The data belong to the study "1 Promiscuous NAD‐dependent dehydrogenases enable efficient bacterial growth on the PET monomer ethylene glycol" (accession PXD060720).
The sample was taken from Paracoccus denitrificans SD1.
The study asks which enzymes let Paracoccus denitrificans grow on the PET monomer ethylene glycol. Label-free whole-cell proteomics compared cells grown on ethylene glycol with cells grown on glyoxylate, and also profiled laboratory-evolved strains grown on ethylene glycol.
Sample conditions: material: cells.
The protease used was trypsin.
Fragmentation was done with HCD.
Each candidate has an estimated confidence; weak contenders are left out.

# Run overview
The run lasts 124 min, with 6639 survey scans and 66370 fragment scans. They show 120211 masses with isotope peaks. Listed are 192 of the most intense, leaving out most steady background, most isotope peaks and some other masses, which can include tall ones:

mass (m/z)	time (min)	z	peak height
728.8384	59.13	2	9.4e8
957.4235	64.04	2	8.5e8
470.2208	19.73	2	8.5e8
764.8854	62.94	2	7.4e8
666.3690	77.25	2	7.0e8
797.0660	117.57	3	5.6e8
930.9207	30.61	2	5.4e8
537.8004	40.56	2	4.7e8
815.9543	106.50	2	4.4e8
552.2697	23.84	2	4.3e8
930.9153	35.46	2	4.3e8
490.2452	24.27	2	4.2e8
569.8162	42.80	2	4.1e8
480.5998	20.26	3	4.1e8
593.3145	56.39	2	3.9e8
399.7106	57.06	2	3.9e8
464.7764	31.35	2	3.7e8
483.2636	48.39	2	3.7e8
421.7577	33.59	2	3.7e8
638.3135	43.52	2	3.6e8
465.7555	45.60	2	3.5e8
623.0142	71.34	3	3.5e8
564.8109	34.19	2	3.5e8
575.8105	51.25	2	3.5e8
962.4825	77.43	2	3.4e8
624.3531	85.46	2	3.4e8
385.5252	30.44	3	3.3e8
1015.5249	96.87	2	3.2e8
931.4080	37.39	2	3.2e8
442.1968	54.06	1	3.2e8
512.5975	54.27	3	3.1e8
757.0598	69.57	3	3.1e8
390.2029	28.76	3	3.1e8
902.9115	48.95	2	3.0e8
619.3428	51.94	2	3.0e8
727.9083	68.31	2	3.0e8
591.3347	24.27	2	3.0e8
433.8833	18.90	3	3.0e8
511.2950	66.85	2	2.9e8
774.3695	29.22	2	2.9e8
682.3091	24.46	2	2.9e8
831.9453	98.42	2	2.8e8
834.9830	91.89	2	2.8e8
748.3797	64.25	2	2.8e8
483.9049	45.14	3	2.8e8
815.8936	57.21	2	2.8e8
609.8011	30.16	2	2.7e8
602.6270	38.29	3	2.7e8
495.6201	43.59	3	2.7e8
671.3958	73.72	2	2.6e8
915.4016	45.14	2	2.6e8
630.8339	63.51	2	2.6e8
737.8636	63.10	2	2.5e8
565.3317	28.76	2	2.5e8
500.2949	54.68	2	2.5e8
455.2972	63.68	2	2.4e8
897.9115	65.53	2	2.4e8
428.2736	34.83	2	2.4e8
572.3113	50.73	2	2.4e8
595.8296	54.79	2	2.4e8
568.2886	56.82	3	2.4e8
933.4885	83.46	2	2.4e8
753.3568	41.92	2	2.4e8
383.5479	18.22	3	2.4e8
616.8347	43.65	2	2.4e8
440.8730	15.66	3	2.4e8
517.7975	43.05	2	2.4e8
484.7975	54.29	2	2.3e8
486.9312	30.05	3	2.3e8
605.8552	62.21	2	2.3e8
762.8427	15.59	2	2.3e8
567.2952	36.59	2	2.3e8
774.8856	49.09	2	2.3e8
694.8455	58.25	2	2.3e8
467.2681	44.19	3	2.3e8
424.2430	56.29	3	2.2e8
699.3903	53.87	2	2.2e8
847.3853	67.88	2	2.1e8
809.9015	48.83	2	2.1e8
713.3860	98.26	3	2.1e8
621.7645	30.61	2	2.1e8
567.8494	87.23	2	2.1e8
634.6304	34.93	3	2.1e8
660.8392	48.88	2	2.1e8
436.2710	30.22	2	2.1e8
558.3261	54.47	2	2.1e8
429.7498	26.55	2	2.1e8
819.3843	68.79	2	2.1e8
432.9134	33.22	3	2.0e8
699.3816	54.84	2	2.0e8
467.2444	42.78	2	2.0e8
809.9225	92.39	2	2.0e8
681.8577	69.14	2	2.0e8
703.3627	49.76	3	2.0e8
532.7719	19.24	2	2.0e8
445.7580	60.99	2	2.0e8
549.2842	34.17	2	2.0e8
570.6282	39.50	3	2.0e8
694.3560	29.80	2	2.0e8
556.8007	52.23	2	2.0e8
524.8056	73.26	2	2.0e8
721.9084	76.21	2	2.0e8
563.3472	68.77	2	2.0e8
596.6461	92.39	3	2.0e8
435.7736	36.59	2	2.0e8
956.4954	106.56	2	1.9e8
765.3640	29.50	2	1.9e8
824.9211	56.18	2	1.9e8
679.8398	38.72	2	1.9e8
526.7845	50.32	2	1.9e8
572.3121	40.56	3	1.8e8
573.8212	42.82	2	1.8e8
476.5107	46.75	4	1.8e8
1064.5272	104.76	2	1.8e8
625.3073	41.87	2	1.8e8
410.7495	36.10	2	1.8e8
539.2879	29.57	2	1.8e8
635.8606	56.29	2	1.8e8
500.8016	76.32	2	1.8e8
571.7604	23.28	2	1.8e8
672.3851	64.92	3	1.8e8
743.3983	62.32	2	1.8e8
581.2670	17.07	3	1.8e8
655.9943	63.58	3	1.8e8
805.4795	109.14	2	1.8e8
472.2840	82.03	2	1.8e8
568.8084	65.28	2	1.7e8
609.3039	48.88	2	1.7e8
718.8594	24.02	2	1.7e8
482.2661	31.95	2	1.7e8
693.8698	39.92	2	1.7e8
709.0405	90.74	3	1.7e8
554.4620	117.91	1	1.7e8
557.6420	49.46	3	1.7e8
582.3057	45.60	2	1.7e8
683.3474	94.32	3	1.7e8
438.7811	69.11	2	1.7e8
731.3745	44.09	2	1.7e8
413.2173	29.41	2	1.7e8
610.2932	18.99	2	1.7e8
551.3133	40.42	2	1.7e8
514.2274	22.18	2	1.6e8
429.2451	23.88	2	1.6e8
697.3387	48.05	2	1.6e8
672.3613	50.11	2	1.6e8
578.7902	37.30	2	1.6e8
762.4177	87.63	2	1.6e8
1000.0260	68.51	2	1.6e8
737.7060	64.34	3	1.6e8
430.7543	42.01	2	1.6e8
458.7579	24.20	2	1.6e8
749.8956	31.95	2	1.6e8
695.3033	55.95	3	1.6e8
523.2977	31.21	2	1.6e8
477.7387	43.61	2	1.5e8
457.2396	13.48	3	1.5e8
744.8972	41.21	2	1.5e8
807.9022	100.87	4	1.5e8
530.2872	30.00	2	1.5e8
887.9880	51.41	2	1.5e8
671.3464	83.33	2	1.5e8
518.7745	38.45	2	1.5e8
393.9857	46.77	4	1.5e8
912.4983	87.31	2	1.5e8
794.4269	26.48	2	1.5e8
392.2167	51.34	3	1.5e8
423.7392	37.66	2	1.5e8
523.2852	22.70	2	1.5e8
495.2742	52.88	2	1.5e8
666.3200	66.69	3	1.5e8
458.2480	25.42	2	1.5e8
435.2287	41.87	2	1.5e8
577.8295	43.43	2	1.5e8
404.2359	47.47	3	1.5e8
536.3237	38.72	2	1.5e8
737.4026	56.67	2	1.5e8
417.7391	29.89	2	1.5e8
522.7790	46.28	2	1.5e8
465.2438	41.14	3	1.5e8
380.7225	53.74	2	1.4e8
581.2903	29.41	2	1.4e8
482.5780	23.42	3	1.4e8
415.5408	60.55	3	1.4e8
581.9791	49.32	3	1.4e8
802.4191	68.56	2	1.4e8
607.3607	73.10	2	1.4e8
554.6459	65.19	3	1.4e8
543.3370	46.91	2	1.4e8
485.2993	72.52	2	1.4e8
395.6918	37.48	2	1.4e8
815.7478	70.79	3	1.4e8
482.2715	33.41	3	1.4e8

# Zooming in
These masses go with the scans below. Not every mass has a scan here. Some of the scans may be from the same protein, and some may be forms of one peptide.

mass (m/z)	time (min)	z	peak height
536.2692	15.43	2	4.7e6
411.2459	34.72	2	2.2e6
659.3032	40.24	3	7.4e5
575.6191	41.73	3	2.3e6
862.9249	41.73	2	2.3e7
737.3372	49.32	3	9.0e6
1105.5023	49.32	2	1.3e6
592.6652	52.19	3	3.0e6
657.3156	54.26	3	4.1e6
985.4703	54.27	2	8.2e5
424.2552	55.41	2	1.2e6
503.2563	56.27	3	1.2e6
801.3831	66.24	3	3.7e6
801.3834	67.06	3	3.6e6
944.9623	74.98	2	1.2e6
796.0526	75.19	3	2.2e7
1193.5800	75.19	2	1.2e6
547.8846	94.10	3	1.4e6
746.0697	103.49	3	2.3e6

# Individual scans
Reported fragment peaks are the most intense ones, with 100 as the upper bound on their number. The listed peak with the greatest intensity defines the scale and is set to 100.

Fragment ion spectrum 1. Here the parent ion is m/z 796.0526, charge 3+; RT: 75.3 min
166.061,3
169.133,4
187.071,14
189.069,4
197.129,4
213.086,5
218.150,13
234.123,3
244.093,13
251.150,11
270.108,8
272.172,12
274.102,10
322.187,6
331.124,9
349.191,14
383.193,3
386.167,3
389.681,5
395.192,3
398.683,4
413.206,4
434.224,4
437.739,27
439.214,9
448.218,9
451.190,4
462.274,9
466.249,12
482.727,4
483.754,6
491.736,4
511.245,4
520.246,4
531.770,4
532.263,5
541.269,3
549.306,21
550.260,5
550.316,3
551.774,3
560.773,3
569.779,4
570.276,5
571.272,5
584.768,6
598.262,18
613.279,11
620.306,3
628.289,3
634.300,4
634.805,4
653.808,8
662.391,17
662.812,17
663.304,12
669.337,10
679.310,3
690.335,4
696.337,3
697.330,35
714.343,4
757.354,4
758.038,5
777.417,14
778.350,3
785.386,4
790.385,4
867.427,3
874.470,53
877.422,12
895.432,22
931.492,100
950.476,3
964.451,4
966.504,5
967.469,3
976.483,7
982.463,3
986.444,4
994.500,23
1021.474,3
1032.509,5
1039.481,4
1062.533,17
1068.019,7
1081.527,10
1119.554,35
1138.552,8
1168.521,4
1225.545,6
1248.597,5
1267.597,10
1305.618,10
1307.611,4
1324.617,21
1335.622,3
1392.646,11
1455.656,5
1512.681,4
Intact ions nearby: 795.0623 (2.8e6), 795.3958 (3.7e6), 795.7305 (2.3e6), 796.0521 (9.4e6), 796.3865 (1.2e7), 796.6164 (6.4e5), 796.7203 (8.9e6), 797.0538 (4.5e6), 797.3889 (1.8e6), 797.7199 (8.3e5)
Ranked matches:
#1 VPTDHFPTVSGEGMGPDLSLMAK - secure
From: Cytochrome c1 (petC, P13627)
Fragment matches: 169.133 -> a2; 187.071 -> int GE; 189.069 -> int GM; 197.129 -> b2; 213.086 -> int PD; 218.150 -> y2; 244.093 -> int GEG; 270.108 -> int GPD; 274.102 -> int SGE; 331.124 -> int SGEG; 349.191 -> y3; 383.193 -> int GPDL; 395.192 -> b4-18; 413.206 -> b4; 437.739 -> y8^2; 439.214 -> b8-18^2; 448.218 -> b8^2; 451.190 -> int PTDH; 462.274 -> y4; 466.249 -> y9^2; 531.770 -> y10^2; 532.263 -> b10-18^2; 541.269 -> b10^2; 549.306 -> y5; 550.260 -> b5; 560.773 -> b11-18^2; 569.779 -> b11^2; 570.276 -> b11^2 iso1; 571.272 -> int PTVSGE; 598.262 -> int PTDHF; 634.300 -> b12^2; 634.805 -> b12^2 iso1; 653.808 -> b13-18^2; 662.391 -> y6; 662.812 -> b13^2; 669.337 -> a6; 697.330 -> b6; 777.417 -> y7; 874.470 -> y8; 877.422 -> b8-18; 895.432 -> b8; 931.492 -> y9; 966.504 -> a9; 976.483 -> b9-18; 994.500 -> b9; 1062.533 -> y10; 1081.527 -> b10; 1119.554 -> y11; 1138.552 -> b11; 1248.597 -> y12; 1267.597 -> b12; 1305.618 -> y13; 1324.617 -> b13; 1392.646 -> y14; 1455.656 -> b14; 1512.681 -> b15

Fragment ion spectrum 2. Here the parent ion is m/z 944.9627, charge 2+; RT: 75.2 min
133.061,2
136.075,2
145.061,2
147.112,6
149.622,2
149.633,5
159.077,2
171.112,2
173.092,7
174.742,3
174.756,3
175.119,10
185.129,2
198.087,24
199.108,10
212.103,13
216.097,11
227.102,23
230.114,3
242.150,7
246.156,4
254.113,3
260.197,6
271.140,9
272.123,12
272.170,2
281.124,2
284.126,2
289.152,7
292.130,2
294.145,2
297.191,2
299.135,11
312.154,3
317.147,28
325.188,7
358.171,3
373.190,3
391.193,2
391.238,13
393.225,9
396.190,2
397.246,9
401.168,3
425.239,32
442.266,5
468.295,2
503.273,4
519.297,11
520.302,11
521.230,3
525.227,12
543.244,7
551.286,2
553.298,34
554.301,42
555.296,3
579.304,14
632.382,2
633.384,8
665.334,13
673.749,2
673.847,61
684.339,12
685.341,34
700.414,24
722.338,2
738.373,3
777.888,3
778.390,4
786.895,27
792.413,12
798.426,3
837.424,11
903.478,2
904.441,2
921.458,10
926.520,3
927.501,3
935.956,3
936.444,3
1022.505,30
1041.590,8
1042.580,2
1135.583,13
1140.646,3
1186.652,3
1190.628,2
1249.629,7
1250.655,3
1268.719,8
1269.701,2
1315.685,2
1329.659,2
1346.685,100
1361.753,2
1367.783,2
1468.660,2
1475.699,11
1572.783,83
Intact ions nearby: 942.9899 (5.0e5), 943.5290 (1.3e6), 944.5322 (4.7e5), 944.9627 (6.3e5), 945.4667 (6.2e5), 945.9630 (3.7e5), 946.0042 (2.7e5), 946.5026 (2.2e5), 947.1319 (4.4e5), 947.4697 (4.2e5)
Ranked matches:
#1 GSATPEPNLTENVWFAR - secure
From: SURF1-like protein (Pden_4316, A1BA36)
Fragment matches: 145.061 -> b2; 159.077 -> int SA; 171.112 -> int TP-28; 173.092 -> int AT; 175.119 -> y1; 198.087 -> b3-18; 199.108 -> int TP; 212.103 -> int PN; 216.097 -> b3; 227.102 -> int PE; 246.156 -> y2; 289.152 -> a4; 299.135 -> b4-18; 317.147 -> b4; 325.188 -> int PNL; 393.225 -> y3; 396.190 -> b5-18; 525.227 -> b6-18; 543.244 -> b6; 551.286 -> int PEPNL; 579.304 -> y4; 665.334 -> y11-17^2; 673.847 -> y11^2; 738.373 -> y12^2; 777.888 -> y13-18^2; 778.390 -> y13-17^2; 786.895 -> y13^2; 792.413 -> y6; 837.424 -> y14^2; 904.441 -> y7-17; 921.458 -> y7; 935.956 -> parent-18^2; 936.444 -> parent-17^2; 1022.505 -> y8; 1135.583 -> y9; 1249.629 -> y10; 1329.659 -> y11-17; 1346.685 -> y11; 1572.783 -> y13

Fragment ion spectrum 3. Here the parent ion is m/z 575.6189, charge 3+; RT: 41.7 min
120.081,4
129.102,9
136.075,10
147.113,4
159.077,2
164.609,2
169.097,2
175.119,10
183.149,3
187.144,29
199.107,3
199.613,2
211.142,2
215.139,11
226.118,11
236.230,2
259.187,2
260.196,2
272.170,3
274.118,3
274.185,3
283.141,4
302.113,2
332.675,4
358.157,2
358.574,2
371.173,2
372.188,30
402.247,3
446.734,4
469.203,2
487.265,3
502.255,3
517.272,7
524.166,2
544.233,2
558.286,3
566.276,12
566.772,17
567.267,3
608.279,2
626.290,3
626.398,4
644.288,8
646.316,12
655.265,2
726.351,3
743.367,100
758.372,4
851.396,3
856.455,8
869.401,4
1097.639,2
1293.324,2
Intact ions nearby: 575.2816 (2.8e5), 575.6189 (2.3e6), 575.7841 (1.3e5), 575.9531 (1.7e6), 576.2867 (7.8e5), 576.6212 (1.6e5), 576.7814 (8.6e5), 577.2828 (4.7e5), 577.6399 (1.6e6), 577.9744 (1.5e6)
Ranked matches:
#1 TLADEGGPQLPEDQVR - secure
From: Cytochrome c1 (petC, P13627)
Fragment matches: 175.119 -> y1; 183.149 -> int LP-28; 187.144 -> a2; 211.142 -> int LP; 215.139 -> b2; 226.118 -> int PQ; 274.185 -> y2; 283.141 -> int GPQ; 372.188 -> y6^2; 402.247 -> y3; 517.272 -> y4; 644.288 -> b7; 646.316 -> y5; 743.367 -> y6; 851.396 -> b9-18; 856.455 -> y7; 869.401 -> b9

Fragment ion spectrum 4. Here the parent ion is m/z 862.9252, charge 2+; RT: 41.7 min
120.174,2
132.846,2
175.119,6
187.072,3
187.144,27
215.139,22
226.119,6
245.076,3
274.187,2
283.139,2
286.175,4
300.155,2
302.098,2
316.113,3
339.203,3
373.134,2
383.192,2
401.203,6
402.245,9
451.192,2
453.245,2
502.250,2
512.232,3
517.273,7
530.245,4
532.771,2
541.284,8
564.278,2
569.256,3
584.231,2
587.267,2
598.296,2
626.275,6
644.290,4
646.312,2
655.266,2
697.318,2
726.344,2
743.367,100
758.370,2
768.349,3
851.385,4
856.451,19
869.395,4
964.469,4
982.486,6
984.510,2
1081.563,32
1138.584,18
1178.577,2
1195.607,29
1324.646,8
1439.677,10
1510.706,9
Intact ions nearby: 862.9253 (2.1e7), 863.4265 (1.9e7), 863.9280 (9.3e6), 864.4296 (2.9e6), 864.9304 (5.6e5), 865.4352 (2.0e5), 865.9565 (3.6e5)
Same neutral mass as scan 3, at another charge and at about the same time. Shared peaks include that scan's b9, y1, y2, y3, y4, y5, y6 and y7.
Ranked matches:
#1 TLADEGGPQLPEDQVR - secure
From: Cytochrome c1 (petC, P13627)
Fragment matches: 175.119 -> y1; 187.072 -> int AD; 187.144 -> a2; 215.139 -> b2; 226.119 -> int PQ; 245.076 -> int DE; 274.187 -> y2; 283.139 -> int GPQ; 286.175 -> b3; 300.155 -> int LAD; 302.098 -> int DEG; 316.113 -> int ADE; 339.203 -> int PQL; 373.134 -> int EDQ; 383.192 -> b4-18; 401.203 -> b4; 402.245 -> y3; 502.250 -> a5; 512.232 -> b5-18; 517.273 -> y4; 530.245 -> b5; 532.771 -> y9-17^2; 541.284 -> y9^2; 569.256 -> b6-18; 587.267 -> b6; 626.275 -> b7-18; 644.290 -> b7; 646.312 -> y5; 726.344 -> y6-17; 743.367 -> y6; 851.385 -> b9-18; 856.451 -> y7; 869.395 -> b9; 964.469 -> b10-18; 982.486 -> b10; 984.510 -> y8; 1081.563 -> y9; 1138.584 -> y10; 1178.577 -> y11-17; 1195.607 -> y11; 1324.646 -> y12; 1439.677 -> y13; 1510.706 -> y14

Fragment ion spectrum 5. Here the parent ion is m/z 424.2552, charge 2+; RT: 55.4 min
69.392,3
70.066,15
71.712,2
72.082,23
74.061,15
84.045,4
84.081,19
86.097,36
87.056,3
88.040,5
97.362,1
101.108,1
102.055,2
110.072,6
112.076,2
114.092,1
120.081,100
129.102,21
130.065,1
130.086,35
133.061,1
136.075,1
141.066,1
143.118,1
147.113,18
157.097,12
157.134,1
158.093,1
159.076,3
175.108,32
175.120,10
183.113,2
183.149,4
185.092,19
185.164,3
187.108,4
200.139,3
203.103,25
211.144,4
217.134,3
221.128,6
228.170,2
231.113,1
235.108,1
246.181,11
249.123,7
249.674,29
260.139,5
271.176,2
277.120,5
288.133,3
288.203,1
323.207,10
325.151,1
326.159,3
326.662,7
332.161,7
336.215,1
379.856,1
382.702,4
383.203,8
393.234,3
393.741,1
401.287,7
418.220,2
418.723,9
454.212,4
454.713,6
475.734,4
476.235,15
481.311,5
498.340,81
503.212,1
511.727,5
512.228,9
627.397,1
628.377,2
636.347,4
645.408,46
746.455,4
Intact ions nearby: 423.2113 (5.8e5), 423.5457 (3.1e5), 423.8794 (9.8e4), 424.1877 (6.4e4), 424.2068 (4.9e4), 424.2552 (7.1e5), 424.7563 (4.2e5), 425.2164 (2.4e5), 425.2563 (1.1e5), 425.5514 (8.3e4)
Ranked matches:
#1 TTFPLIR - secure
From: Transcriptional regulator, TetR family (Pden_1196, A1B1A7)
Fragment matches: 70.066 -> Imm-P; 74.061 -> a1; 86.097 -> Imm-L/I; 120.081 -> Imm-F; 158.093 -> y1-17; 175.108 -> a2; 175.120 -> y1; 183.149 -> int PL-28; 185.092 -> b2-18; 203.103 -> b2; 211.144 -> int PL; 221.128 -> int TF-28; 231.113 -> int TF-18; 249.123 -> int TF; 249.674 -> y4^2; 271.176 -> y2-17; 288.203 -> y2; 323.207 -> y5^2; 332.161 -> b3-18; 401.287 -> y3; 481.311 -> y4-17; 498.340 -> y4; 628.377 -> y5-17; 645.408 -> y5; 746.455 -> y6

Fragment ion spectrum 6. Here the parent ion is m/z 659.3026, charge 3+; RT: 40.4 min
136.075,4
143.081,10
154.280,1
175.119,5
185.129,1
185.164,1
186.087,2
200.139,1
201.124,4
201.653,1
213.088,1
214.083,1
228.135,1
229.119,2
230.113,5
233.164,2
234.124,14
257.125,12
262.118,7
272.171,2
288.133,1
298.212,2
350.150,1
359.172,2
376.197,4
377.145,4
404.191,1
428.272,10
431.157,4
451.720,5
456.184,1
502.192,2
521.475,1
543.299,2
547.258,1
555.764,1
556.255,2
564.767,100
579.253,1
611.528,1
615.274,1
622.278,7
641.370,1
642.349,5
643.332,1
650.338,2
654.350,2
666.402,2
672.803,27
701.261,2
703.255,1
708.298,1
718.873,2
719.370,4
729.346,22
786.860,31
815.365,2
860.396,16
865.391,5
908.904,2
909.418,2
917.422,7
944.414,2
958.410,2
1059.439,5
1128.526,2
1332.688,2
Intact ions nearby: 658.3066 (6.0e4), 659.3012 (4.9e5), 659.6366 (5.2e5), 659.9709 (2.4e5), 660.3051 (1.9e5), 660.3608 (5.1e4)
Ranked matches:
#1 AANFDITDPETEEDRPR - secure
From: Cytochrome c1 (petC, P13627)
Fragment matches: 143.081 -> b2; 175.119 -> y1; 186.087 -> int AN; 201.124 -> int DI-28; 213.088 -> int DP; 229.119 -> int DI; 234.124 -> int NF-28; 257.125 -> b3; 262.118 -> int NF; 272.171 -> y2; 376.197 -> a4; 377.145 -> int NFD; 404.191 -> b4; 428.272 -> y3; 451.720 -> y7^2; 502.192 -> b5-17; 543.299 -> y4; 555.764 -> y9-18^2; 556.255 -> y9-17^2; 564.767 -> y9^2; 615.274 -> b6-17; 622.278 -> y10^2; 672.803 -> y11^2; 701.261 -> int PETEED; 729.346 -> y12^2; 786.860 -> y13^2; 860.396 -> y14^2; 908.904 -> y15-17^2; 917.422 -> y15^2; 944.414 -> y16-17^2; 1128.526 -> y9

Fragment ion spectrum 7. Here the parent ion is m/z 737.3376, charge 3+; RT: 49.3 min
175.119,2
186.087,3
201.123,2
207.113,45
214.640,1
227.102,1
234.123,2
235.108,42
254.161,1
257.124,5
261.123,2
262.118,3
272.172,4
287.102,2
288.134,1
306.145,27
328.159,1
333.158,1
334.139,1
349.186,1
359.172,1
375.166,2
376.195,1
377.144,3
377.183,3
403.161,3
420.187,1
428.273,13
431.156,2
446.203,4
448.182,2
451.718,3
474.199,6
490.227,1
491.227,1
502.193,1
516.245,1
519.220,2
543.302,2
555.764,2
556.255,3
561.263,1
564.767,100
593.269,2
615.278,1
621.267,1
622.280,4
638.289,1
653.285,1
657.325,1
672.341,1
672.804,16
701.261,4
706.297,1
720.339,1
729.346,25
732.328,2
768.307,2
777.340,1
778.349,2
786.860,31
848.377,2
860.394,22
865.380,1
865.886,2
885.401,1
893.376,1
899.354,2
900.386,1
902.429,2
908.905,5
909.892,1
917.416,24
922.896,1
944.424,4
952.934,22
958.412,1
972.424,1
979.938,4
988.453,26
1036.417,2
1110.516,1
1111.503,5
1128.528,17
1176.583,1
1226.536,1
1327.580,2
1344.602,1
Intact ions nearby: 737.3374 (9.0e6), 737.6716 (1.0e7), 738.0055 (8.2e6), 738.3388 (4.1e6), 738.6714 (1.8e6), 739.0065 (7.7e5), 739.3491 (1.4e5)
Against scan 6, the neutral mass is about 234.11 Da heavier. The peaks in common include that scan's y9, y9^2, y10^2, y11^2, y12^2, y13^2, y14^2 and y15^2. Moved by the same mass: scan 6's b2 to 377.183 (b4 here), b3 to 491.227 (b5 here), b4 to 638.289 (b6 here).
Ranked matches:
#1 AYAANFDITDPETEEDRPR - secure
From: Cytochrome c1 (petC, P13627)
Fragment matches: 175.119 -> y1; 186.087 -> int AN; 207.113 -> a2; 214.640 -> y3^2; 227.102 -> int PE; 234.123 -> int NF-28; 235.108 -> b2; 254.161 -> y2-18; 257.124 -> int AAN; 262.118 -> int NF; 272.172 -> y2; 288.134 -> b3-18; 306.145 -> b3; 328.159 -> y5-17^2; 333.158 -> int ANF; 349.186 -> a4; 359.172 -> b4-18; 377.144 -> int NFD; 377.183 -> b4; 420.187 -> int YAAN; 428.273 -> y3; 448.182 -> int ANFD; 451.718 -> y7^2; 474.199 -> b5-17; 490.227 -> int NFDI; 491.227 -> b5; 516.245 -> y8^2; 543.302 -> y4; 555.764 -> y9-18^2; 556.255 -> y9-17^2; 564.767 -> y9^2; 621.267 -> b6-17; 622.280 -> y10^2; 638.289 -> b6; 672.341 -> y5; 672.804 -> y11^2; 701.261 -> int PETEED; 720.339 -> y12-18^2; 729.346 -> y12^2; 778.349 -> y13-17^2; 786.860 -> y13^2; 860.394 -> y14^2; 885.401 -> y7-17; 902.429 -> y7; 908.905 -> y15-17^2; 917.416 -> y15^2; 944.424 -> y16-17^2; 952.934 -> y16^2; 979.938 -> y17-17^2; 988.453 -> y17^2; 1110.516 -> y9-18; 1111.503 -> y9-17; 1128.528 -> y9; 1226.536 -> y10-17; 1327.580 -> y11-17; 1344.602 -> y11

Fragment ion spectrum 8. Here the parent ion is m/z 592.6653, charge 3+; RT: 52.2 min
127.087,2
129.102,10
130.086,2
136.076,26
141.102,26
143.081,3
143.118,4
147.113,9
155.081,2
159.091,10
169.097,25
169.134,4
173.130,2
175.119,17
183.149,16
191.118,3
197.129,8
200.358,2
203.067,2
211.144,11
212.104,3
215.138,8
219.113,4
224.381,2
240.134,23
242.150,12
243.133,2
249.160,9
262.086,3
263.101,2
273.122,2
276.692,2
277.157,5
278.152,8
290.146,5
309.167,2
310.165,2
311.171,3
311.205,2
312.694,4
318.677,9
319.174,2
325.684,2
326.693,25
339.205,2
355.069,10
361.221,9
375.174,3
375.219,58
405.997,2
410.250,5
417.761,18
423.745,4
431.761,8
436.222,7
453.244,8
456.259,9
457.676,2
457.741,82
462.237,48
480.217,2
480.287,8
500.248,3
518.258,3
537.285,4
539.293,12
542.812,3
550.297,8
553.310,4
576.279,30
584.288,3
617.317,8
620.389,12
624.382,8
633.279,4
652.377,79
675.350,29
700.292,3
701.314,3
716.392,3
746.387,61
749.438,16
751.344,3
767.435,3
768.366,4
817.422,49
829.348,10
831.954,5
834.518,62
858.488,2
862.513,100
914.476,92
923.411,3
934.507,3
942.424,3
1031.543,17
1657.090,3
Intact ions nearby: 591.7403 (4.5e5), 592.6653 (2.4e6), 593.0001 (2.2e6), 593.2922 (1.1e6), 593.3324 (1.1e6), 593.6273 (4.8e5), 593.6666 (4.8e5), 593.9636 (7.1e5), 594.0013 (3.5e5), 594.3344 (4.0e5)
Ranked matches:
#1 IEGRPVPLPAAVNPSMK - secure
From: SURF1-like protein (Pden_4316, A1BA36)
Fragment matches: 129.102 -> y1-18; 130.086 -> y1-17; 141.102 -> int PA-28; 147.113 -> y1; 169.097 -> int PA; 169.134 -> int PV-28; 183.149 -> int PL-28; 197.129 -> int PV; 211.144 -> int PL; 212.104 -> int NP; 215.138 -> a2; 242.150 -> int AAV; 243.133 -> b2; 277.157 -> b5^2; 278.152 -> y2; 326.693 -> b6^2; 339.205 -> int PAAV; 375.219 -> b7^2; 410.250 -> int GRPV; 431.761 -> b8^2; 453.244 -> int PAAVN; 456.259 -> b4; 457.741 -> y9^2; 462.237 -> y4; 480.287 -> b9^2; 542.812 -> b11-17^2; 553.310 -> b5; 576.279 -> y5; 624.382 -> a6; 652.377 -> b6; 675.350 -> y6; 746.387 -> y7; 767.435 -> y15^2; 817.422 -> y8; 831.954 -> y16^2; 834.518 -> a8; 862.513 -> b8; 914.476 -> y9
Another precursor seems to contribute: AAPAPAAAAPAGPSAETILK/3 at m/z 592.33, with 143.081 -> b2; 240.134 -> b3; 311.171 -> b4; 550.297 -> b7; 858.488 -> y8

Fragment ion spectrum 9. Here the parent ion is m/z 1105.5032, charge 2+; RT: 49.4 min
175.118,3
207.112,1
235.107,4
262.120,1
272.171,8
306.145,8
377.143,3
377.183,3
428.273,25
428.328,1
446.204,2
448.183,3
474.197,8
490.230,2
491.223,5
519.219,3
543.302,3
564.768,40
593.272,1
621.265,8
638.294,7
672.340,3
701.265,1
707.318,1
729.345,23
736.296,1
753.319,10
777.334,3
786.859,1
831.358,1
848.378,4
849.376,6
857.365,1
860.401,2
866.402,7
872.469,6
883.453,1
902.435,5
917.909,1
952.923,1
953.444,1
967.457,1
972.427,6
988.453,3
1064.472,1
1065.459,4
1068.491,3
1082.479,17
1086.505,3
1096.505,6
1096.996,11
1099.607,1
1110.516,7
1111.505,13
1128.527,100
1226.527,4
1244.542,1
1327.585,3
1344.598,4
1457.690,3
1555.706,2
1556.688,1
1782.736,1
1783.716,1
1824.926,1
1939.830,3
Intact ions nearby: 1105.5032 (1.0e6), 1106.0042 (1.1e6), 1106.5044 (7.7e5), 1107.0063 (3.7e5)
Same neutral mass as scan 7, at another charge and at about the same time. Recurring here: that scan's y9, y9^2, y11, y12^2, y13^2, y14^2, y16^2 and y17^2.
Ranked matches:
#1 AYAANFDITDPETEEDRPR - secure
From: Cytochrome c1 (petC, P13627)
Fragment matches: 175.118 -> y1; 207.112 -> a2; 235.107 -> b2; 262.120 -> int NF; 272.171 -> y2; 306.145 -> b3; 377.143 -> int NFD; 377.183 -> b4; 428.273 -> y3; 448.183 -> int ANFD; 474.197 -> b5-17; 490.230 -> int NFDI; 491.223 -> b5; 543.302 -> y4; 564.768 -> y9^2; 621.265 -> b6-17; 638.294 -> b6; 672.340 -> y5; 701.265 -> int PETEED; 729.345 -> y12^2; 736.296 -> b7-17; 753.319 -> b7; 786.859 -> y13^2; 849.376 -> b8-17; 860.401 -> y14^2; 866.402 -> b8; 902.435 -> y7; 952.923 -> y16^2; 967.457 -> b9; 988.453 -> y17^2; 1064.472 -> b10-18; 1065.459 -> b10-17; 1082.479 -> b10; 1096.505 -> parent-18^2; 1096.996 -> parent-17^2; 1110.516 -> y9-18; 1111.505 -> y9-17; 1128.527 -> y9; 1226.527 -> y10-17; 1327.585 -> y11-17; 1344.598 -> y11; 1457.690 -> y12; 1782.736 -> b16

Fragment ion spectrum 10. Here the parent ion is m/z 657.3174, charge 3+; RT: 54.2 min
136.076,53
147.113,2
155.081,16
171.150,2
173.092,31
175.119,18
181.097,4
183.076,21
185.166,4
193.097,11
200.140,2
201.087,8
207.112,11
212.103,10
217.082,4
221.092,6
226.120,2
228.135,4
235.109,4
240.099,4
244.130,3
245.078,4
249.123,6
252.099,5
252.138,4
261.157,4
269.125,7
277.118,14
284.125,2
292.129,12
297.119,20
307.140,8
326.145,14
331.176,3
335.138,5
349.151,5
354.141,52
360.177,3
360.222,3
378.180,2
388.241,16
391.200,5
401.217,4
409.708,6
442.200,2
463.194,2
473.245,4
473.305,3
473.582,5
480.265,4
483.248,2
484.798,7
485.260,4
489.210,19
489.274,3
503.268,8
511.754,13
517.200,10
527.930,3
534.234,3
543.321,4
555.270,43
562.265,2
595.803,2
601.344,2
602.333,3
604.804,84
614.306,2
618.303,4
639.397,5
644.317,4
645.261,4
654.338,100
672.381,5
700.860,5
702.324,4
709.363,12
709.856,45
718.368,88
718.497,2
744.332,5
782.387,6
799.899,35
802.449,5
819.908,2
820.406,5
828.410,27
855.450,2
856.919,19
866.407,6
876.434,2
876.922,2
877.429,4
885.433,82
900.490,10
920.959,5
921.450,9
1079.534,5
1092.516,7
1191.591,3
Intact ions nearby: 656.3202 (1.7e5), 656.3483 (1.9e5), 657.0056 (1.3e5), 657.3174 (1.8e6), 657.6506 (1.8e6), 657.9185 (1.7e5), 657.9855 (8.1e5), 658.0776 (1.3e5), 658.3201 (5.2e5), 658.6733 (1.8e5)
Ranked matches:
#1 EAGGGYQVVSGFVTDDGRR - secure
From: SURF1-like protein (Pden_4316, A1BA36)
Fragment matches: 136.076 -> Imm-Y; 173.092 -> a2; 175.119 -> y1; 183.076 -> b2-18; 193.097 -> int GY-28; 200.140 -> int QV-28; 201.087 -> b2; 217.082 -> int TD; 221.092 -> int GY; 226.120 -> int VSG-18; 228.135 -> int QV; 240.099 -> b3-18; 244.130 -> int VSG; 252.138 -> y4^2; 292.129 -> int YQ; 297.119 -> b4-18; 335.138 -> int GGGY; 349.151 -> int GYQ; 354.141 -> b5-18; 360.177 -> y6^2; 388.241 -> y3; 391.200 -> int YQV; 409.708 -> y7^2; 483.248 -> y8^2; 485.260 -> y4-18; 503.268 -> y4; 511.754 -> y9^2; 517.200 -> b6-18; 555.270 -> y10^2; 595.803 -> y11-18^2; 604.804 -> y11^2; 614.306 -> y18^3; 645.261 -> b7-18; 654.338 -> y12^2; 709.363 -> y13-18^2; 709.856 -> y13-17^2; 718.368 -> y13^2; 744.332 -> b8-18; 799.899 -> y14^2; 828.410 -> y15^2; 856.919 -> y16^2; 876.434 -> y17-18^2; 876.922 -> y17-17^2; 885.433 -> y17^2; 1092.516 -> y10-17

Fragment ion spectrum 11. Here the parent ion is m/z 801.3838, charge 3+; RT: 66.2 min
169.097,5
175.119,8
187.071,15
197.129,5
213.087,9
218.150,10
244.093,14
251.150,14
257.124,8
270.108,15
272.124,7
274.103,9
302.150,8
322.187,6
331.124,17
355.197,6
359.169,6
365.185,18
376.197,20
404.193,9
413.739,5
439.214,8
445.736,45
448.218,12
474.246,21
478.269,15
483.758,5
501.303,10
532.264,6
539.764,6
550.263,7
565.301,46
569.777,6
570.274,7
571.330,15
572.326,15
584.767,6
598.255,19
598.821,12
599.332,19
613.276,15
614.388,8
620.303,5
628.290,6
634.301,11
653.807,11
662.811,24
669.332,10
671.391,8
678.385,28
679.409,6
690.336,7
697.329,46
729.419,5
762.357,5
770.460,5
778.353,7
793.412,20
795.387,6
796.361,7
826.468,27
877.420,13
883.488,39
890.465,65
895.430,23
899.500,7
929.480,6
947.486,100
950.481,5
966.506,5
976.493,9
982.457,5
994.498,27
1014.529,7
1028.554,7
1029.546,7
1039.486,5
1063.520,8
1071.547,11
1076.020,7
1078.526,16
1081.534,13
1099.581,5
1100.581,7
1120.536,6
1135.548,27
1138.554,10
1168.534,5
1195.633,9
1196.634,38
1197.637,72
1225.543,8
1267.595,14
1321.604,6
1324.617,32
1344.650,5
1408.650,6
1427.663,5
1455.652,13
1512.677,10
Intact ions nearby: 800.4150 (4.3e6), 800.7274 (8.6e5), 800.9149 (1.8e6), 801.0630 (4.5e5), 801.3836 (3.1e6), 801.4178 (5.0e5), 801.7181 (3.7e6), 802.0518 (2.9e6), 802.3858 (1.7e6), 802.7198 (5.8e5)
Relative to scan 1, the neutral mass is about 15.99 Da heavier. The peaks in common include scan 1's b11^2, b12, b12^2, b13, b13^2, b14, b15 and y2. Shifted by that mass: scan 1's y3 to 365.185, y4 to 478.269, y5 to 565.301, y6 to 678.385, y7 to 793.412.
Ranked matches:
#1 VPTDHFPTVSGEGMGPDLSLM[Oxidation]AK - secure
From: Cytochrome c1 (petC, P13627)
Fragment matches: 187.071 -> int GE; 197.129 -> b2; 213.087 -> int PD; 218.150 -> y2; 244.093 -> int GEG; 270.108 -> int GPD; 274.103 -> int SGE; 331.124 -> int SGEG; 365.185 -> y3; 413.739 -> y8-64^2; 439.214 -> b8-18^2; 445.736 -> y8^2; 448.218 -> b8^2; 474.246 -> y9^2; 478.269 -> y4; 501.303 -> y5-64; 532.264 -> b10-18^2; 539.764 -> y10^2; 550.263 -> b5; 565.301 -> y5; 569.777 -> b11^2; 570.274 -> b11^2 iso1; 614.388 -> y6-64; 634.301 -> b12^2; 653.807 -> b13-18^2; 662.811 -> b13^2; 669.332 -> a6; 678.385 -> y6; 697.329 -> b6; 793.412 -> y7; 795.387 -> parent-18^3; 796.361 -> b16-18^2; 826.468 -> y8-64; 877.420 -> b8-18; 883.488 -> y9-64; 890.465 -> y8; 895.430 -> b8; 929.480 -> y9-18; 947.486 -> y9; 966.506 -> a9; 976.493 -> b9-18; 994.498 -> b9; 1014.529 -> y10-64; 1063.520 -> b10-18; 1071.547 -> y11-64; 1078.526 -> y10; 1081.534 -> b10; 1120.536 -> b11-18; 1135.548 -> y11; 1138.554 -> b11; 1267.595 -> b12; 1321.604 -> y13; 1324.617 -> b13; 1344.650 -> y14-64; 1408.650 -> y14; 1427.663 -> a14; 1455.652 -> b14; 1512.677 -> b15

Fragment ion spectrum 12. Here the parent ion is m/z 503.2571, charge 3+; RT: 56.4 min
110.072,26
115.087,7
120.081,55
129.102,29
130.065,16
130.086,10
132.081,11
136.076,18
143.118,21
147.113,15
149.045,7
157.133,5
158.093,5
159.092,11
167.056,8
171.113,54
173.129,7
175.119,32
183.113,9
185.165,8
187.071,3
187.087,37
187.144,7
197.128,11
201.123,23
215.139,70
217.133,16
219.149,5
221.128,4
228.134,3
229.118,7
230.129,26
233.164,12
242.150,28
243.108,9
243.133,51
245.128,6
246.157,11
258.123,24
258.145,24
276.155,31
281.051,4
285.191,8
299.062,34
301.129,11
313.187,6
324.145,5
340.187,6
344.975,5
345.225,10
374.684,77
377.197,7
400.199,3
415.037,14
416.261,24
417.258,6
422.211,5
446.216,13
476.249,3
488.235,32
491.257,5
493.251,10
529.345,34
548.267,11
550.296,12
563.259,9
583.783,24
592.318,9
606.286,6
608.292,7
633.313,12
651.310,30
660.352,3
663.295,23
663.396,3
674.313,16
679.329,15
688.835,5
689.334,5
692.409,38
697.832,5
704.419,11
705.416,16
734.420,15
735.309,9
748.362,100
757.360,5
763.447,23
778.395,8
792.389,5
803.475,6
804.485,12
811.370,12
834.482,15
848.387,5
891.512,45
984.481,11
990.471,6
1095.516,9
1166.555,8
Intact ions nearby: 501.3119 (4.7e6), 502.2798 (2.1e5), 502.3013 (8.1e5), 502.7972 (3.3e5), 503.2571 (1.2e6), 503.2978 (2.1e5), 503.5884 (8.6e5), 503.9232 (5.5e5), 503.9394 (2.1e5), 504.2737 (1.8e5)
Ranked matches:
#1 LEVAGNLHWPDEK - secure
From: SURF1-like protein (Pden_4316, A1BA36)
Fragment matches: 110.072 -> Imm-H; 129.102 -> y1-18; 130.086 -> y1-17; 147.113 -> y1; 159.092 -> Imm-W; 187.087 -> y3-18^2; 215.139 -> a2; 228.134 -> int VAG; 243.108 -> int AGN; 243.133 -> b2; 258.145 -> y2-18; 276.155 -> y2; 422.211 -> int GNLH; 488.235 -> y4; 548.267 -> y9^2; 583.783 -> y10^2; 608.292 -> b11-17^2; 633.313 -> y11^2; 674.313 -> y5; 688.835 -> y12-18^2; 689.334 -> y12-18^2 iso1; 697.832 -> y12^2; 811.370 -> y6; 1095.516 -> y9; 1166.555 -> y10

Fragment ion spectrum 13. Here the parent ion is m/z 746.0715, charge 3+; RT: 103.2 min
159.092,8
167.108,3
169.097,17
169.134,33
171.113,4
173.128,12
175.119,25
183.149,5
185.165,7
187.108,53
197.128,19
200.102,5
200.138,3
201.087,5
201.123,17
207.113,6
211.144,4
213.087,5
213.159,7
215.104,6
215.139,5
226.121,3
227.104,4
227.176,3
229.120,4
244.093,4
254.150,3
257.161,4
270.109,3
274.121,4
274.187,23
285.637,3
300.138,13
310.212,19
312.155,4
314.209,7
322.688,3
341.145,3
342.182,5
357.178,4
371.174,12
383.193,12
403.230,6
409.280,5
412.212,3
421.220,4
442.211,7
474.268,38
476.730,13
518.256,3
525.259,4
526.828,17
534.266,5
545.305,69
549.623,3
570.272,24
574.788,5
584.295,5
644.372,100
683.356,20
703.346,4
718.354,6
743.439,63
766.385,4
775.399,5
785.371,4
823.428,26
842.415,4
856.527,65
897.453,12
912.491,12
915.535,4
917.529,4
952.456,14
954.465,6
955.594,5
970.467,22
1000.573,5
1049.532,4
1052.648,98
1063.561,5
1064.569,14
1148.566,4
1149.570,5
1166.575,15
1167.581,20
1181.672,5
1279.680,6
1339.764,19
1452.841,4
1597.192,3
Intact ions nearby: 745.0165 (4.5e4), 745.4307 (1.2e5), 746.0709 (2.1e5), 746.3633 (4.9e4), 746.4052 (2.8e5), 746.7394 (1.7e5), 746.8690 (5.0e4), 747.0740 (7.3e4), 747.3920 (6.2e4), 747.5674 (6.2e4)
Ranked matches:
#1 DVPAMAAQLGTEPVLVVAAEVR - secure
From: SURF1-like protein (Pden_4316, A1BA36)
Fragment matches: 169.097 -> int PA; 169.134 -> int VP-28; 171.113 -> int LG; 175.119 -> y1; 185.165 -> int VL-28; 187.108 -> a2; 197.128 -> int VP; 200.102 -> int AQ; 201.087 -> int AE; 201.123 -> int EV-28; 213.159 -> int VL; 215.104 -> b2; 227.104 -> int EP; 229.120 -> int EV; 257.161 -> y2-17; 274.121 -> int AMA; 274.187 -> y2; 300.138 -> int PAM; 310.212 -> int PVL; 312.155 -> b3; 322.688 -> y6^2; 371.174 -> int PAMA; 383.193 -> b4; 403.230 -> y3; 409.280 -> int PVLV; 442.211 -> int PAMAA; 474.268 -> y4; 526.828 -> y10^2; 545.305 -> y5; 570.272 -> int PAMAAQ; 644.372 -> y6; 743.439 -> y7; 856.527 -> y8; 897.453 -> b9; 954.465 -> b10; 955.594 -> y9; 1052.648 -> y10; 1339.764 -> y13; 1452.841 -> y14

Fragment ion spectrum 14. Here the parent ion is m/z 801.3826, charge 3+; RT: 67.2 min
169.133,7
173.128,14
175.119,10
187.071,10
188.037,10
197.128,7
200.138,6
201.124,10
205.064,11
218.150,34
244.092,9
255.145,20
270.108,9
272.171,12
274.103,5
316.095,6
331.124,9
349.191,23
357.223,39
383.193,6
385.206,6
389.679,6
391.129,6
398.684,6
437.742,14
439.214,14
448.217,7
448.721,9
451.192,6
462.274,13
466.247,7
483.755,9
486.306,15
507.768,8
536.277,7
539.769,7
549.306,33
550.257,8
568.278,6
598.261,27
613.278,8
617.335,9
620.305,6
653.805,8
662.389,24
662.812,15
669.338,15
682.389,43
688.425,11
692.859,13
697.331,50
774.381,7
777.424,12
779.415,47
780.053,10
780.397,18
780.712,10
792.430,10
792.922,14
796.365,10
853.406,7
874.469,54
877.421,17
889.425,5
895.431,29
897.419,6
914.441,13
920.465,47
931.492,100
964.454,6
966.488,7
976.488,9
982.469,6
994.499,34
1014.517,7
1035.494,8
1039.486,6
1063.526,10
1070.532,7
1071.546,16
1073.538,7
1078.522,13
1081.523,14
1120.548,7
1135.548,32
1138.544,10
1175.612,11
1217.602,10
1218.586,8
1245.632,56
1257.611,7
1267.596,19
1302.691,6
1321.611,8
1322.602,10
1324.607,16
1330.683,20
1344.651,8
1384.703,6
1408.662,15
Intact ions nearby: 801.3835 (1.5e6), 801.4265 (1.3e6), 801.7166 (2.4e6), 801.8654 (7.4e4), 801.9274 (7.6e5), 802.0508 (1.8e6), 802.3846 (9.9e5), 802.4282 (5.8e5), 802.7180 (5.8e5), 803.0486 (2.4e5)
Same precursor as scan 11. A modification may sit on another residue here, which would move the fragments between the two sites. Shared peaks include that scan's b12, b13, b13^2, y2, y10, y10^2, y11 and y13.
Ranked matches:
#1 VPTDHFPTVSGEGM[Oxidation]GPDLSLMAK - secure
From: Cytochrome c1 (petC, P13627)
Fragment matches: 169.133 -> a2; 187.071 -> int GE; 197.128 -> b2; 200.138 -> y2-18; 201.124 -> y2-17; 205.064 -> int GM[Oxidation]; 218.150 -> y2; 244.092 -> int GEG; 270.108 -> int GPD; 274.103 -> int SGE; 331.124 -> int SGEG; 349.191 -> y3; 383.193 -> int GPDL; 385.206 -> int PTVS; 391.129 -> int GEGM[Oxidation]; 437.742 -> y8^2; 439.214 -> b8-18^2; 448.217 -> b8^2; 451.192 -> int PTDH; 462.274 -> y4; 466.247 -> y9^2; 507.768 -> y10-64^2; 536.277 -> y11-64^2; 539.769 -> y10^2; 549.306 -> y5; 550.257 -> b5; 568.278 -> y11^2; 598.261 -> int PTDHF; 653.805 -> b13-18^2; 662.389 -> y6; 662.812 -> b13^2; 669.338 -> a6; 697.331 -> b6; 777.424 -> y7; 780.053 -> parent-64^3; 796.365 -> y16-17^2; 853.406 -> y17^2; 874.469 -> y8; 877.421 -> b8-18; 895.431 -> b8; 931.492 -> y9; 976.488 -> b9-18; 994.499 -> b9; 1063.526 -> b10-18; 1071.546 -> y11-64; 1078.522 -> y10; 1081.523 -> b10; 1120.548 -> b11-18; 1135.548 -> y11; 1138.544 -> b11; 1257.611 -> y13-64; 1267.596 -> b12; 1321.611 -> y13; 1324.607 -> b13; 1344.651 -> y14-64

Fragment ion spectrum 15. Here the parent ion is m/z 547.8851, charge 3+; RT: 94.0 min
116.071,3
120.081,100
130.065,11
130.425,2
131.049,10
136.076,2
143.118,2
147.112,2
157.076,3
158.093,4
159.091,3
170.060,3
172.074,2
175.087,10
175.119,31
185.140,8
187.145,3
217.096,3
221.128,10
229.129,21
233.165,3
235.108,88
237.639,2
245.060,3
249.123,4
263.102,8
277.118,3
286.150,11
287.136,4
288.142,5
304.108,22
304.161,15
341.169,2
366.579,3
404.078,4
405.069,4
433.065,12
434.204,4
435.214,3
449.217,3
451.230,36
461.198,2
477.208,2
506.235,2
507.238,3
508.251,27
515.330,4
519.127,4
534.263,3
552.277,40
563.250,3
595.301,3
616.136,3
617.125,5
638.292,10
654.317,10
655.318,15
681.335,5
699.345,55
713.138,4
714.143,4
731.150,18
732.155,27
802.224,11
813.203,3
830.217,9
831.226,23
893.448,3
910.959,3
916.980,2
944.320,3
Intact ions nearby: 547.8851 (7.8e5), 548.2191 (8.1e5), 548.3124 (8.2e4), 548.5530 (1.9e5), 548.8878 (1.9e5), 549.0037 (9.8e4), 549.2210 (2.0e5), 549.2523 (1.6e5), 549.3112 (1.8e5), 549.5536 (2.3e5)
Ranked matches: no reliable match

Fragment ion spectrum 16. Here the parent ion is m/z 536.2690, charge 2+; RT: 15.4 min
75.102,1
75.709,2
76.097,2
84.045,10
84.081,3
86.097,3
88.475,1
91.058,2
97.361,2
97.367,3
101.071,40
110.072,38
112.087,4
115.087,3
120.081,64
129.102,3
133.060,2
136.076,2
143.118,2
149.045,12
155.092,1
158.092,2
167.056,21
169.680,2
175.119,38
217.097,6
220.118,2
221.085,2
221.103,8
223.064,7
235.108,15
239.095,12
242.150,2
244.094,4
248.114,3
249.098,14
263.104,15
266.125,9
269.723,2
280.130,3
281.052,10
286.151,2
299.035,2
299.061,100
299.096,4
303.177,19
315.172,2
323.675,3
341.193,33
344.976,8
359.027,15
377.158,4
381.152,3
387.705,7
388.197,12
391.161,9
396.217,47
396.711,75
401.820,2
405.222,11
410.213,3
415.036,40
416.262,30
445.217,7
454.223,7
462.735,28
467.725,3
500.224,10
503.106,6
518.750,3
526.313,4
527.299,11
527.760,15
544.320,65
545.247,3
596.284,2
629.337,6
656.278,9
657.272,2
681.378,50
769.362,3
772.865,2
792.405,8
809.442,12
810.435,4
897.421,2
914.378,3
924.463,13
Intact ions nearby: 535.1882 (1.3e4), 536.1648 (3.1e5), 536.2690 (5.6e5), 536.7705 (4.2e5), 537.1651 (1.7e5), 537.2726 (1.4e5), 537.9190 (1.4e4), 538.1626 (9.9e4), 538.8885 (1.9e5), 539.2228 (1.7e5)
Ranked matches:
#1 FDQHQLQR - secure
From: Cytochrome c1 (petC, P13627)
Fragment matches: 84.045 -> Imm-Q-17; 86.097 -> Imm-L/I; 101.071 -> Imm-Q; 110.072 -> Imm-H; 112.087 -> Imm-R-17; 120.081 -> Imm-F; 158.092 -> y1-17; 175.119 -> y1; 235.108 -> a2; 242.150 -> int QL; 244.094 -> int DQ; 263.104 -> b2; 266.125 -> int QH; 286.151 -> y2-17; 303.177 -> y2; 341.193 -> y5^2; 381.152 -> int DQH; 391.161 -> b3; 396.711 -> y6-17^2; 405.222 -> y6^2; 416.262 -> y3; 454.223 -> y7-17^2; 462.735 -> y7^2; 526.313 -> y4-18; 527.760 -> parent-17^2; 544.320 -> y4; 656.278 -> b5; 681.378 -> y5; 769.362 -> b6; 792.405 -> y6-17; 809.442 -> y6; 897.421 -> b7; 924.463 -> y7

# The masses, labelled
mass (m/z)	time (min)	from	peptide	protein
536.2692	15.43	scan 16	FDQHQLQR	petC
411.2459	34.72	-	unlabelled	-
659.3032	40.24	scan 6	AANFDITDPETEEDRPR	petC
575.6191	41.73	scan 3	TLADEGGPQLPEDQVR	petC
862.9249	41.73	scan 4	TLADEGGPQLPEDQVR	petC
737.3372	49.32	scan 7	AYAANFDITDPETEEDRPR	petC
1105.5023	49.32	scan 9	AYAANFDITDPETEEDRPR	petC
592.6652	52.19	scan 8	IEGRPVPLPAAVNPSMK	SURF1-like protein (A1BA36)
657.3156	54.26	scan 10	EAGGGYQVVSGFVTDDGRR	SURF1-like protein (A1BA36)
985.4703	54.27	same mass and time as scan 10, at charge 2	EAGGGYQVVSGFVTDDGRR	SURF1-like protein (A1BA36)
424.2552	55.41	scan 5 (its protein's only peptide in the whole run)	TTFPLIR	Transcriptional regulator, TetR family (A1B1A7) (rests on one peptide)
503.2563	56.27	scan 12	LEVAGNLHWPDEK	SURF1-like protein (A1BA36)
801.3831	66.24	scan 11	VPTDHFPTVSGEGMGPDLSLM[Oxidation]AK	petC
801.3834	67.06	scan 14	VPTDHFPTVSGEGM[Oxidation]GPDLSLMAK	petC
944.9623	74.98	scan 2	GSATPEPNLTENVWFAR	SURF1-like protein (A1BA36)
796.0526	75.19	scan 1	VPTDHFPTVSGEGMGPDLSLMAK	petC
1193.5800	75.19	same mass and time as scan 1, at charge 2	VPTDHFPTVSGEGMGPDLSLMAK	petC
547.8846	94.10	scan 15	unlabelled	-
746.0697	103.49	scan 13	DVPAMAAQLGTEPVLVVAAEVR	SURF1-like protein (A1BA36)

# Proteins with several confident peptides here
- Scans 1, 3, 4, 6, 7, 9, 11, 14 and 16: 5 peptides of Cytochrome c1 (petC, P13627). These scans cover residues 229-236 and 258-315 of its 450 residues.
- Scans 2, 8, 10, 12 and 13: 5 peptides of SURF1-like protein (Pden_4316, A1BA36). These scans cover residues 43-59, 82-100 and 122-173 of its 223 residues.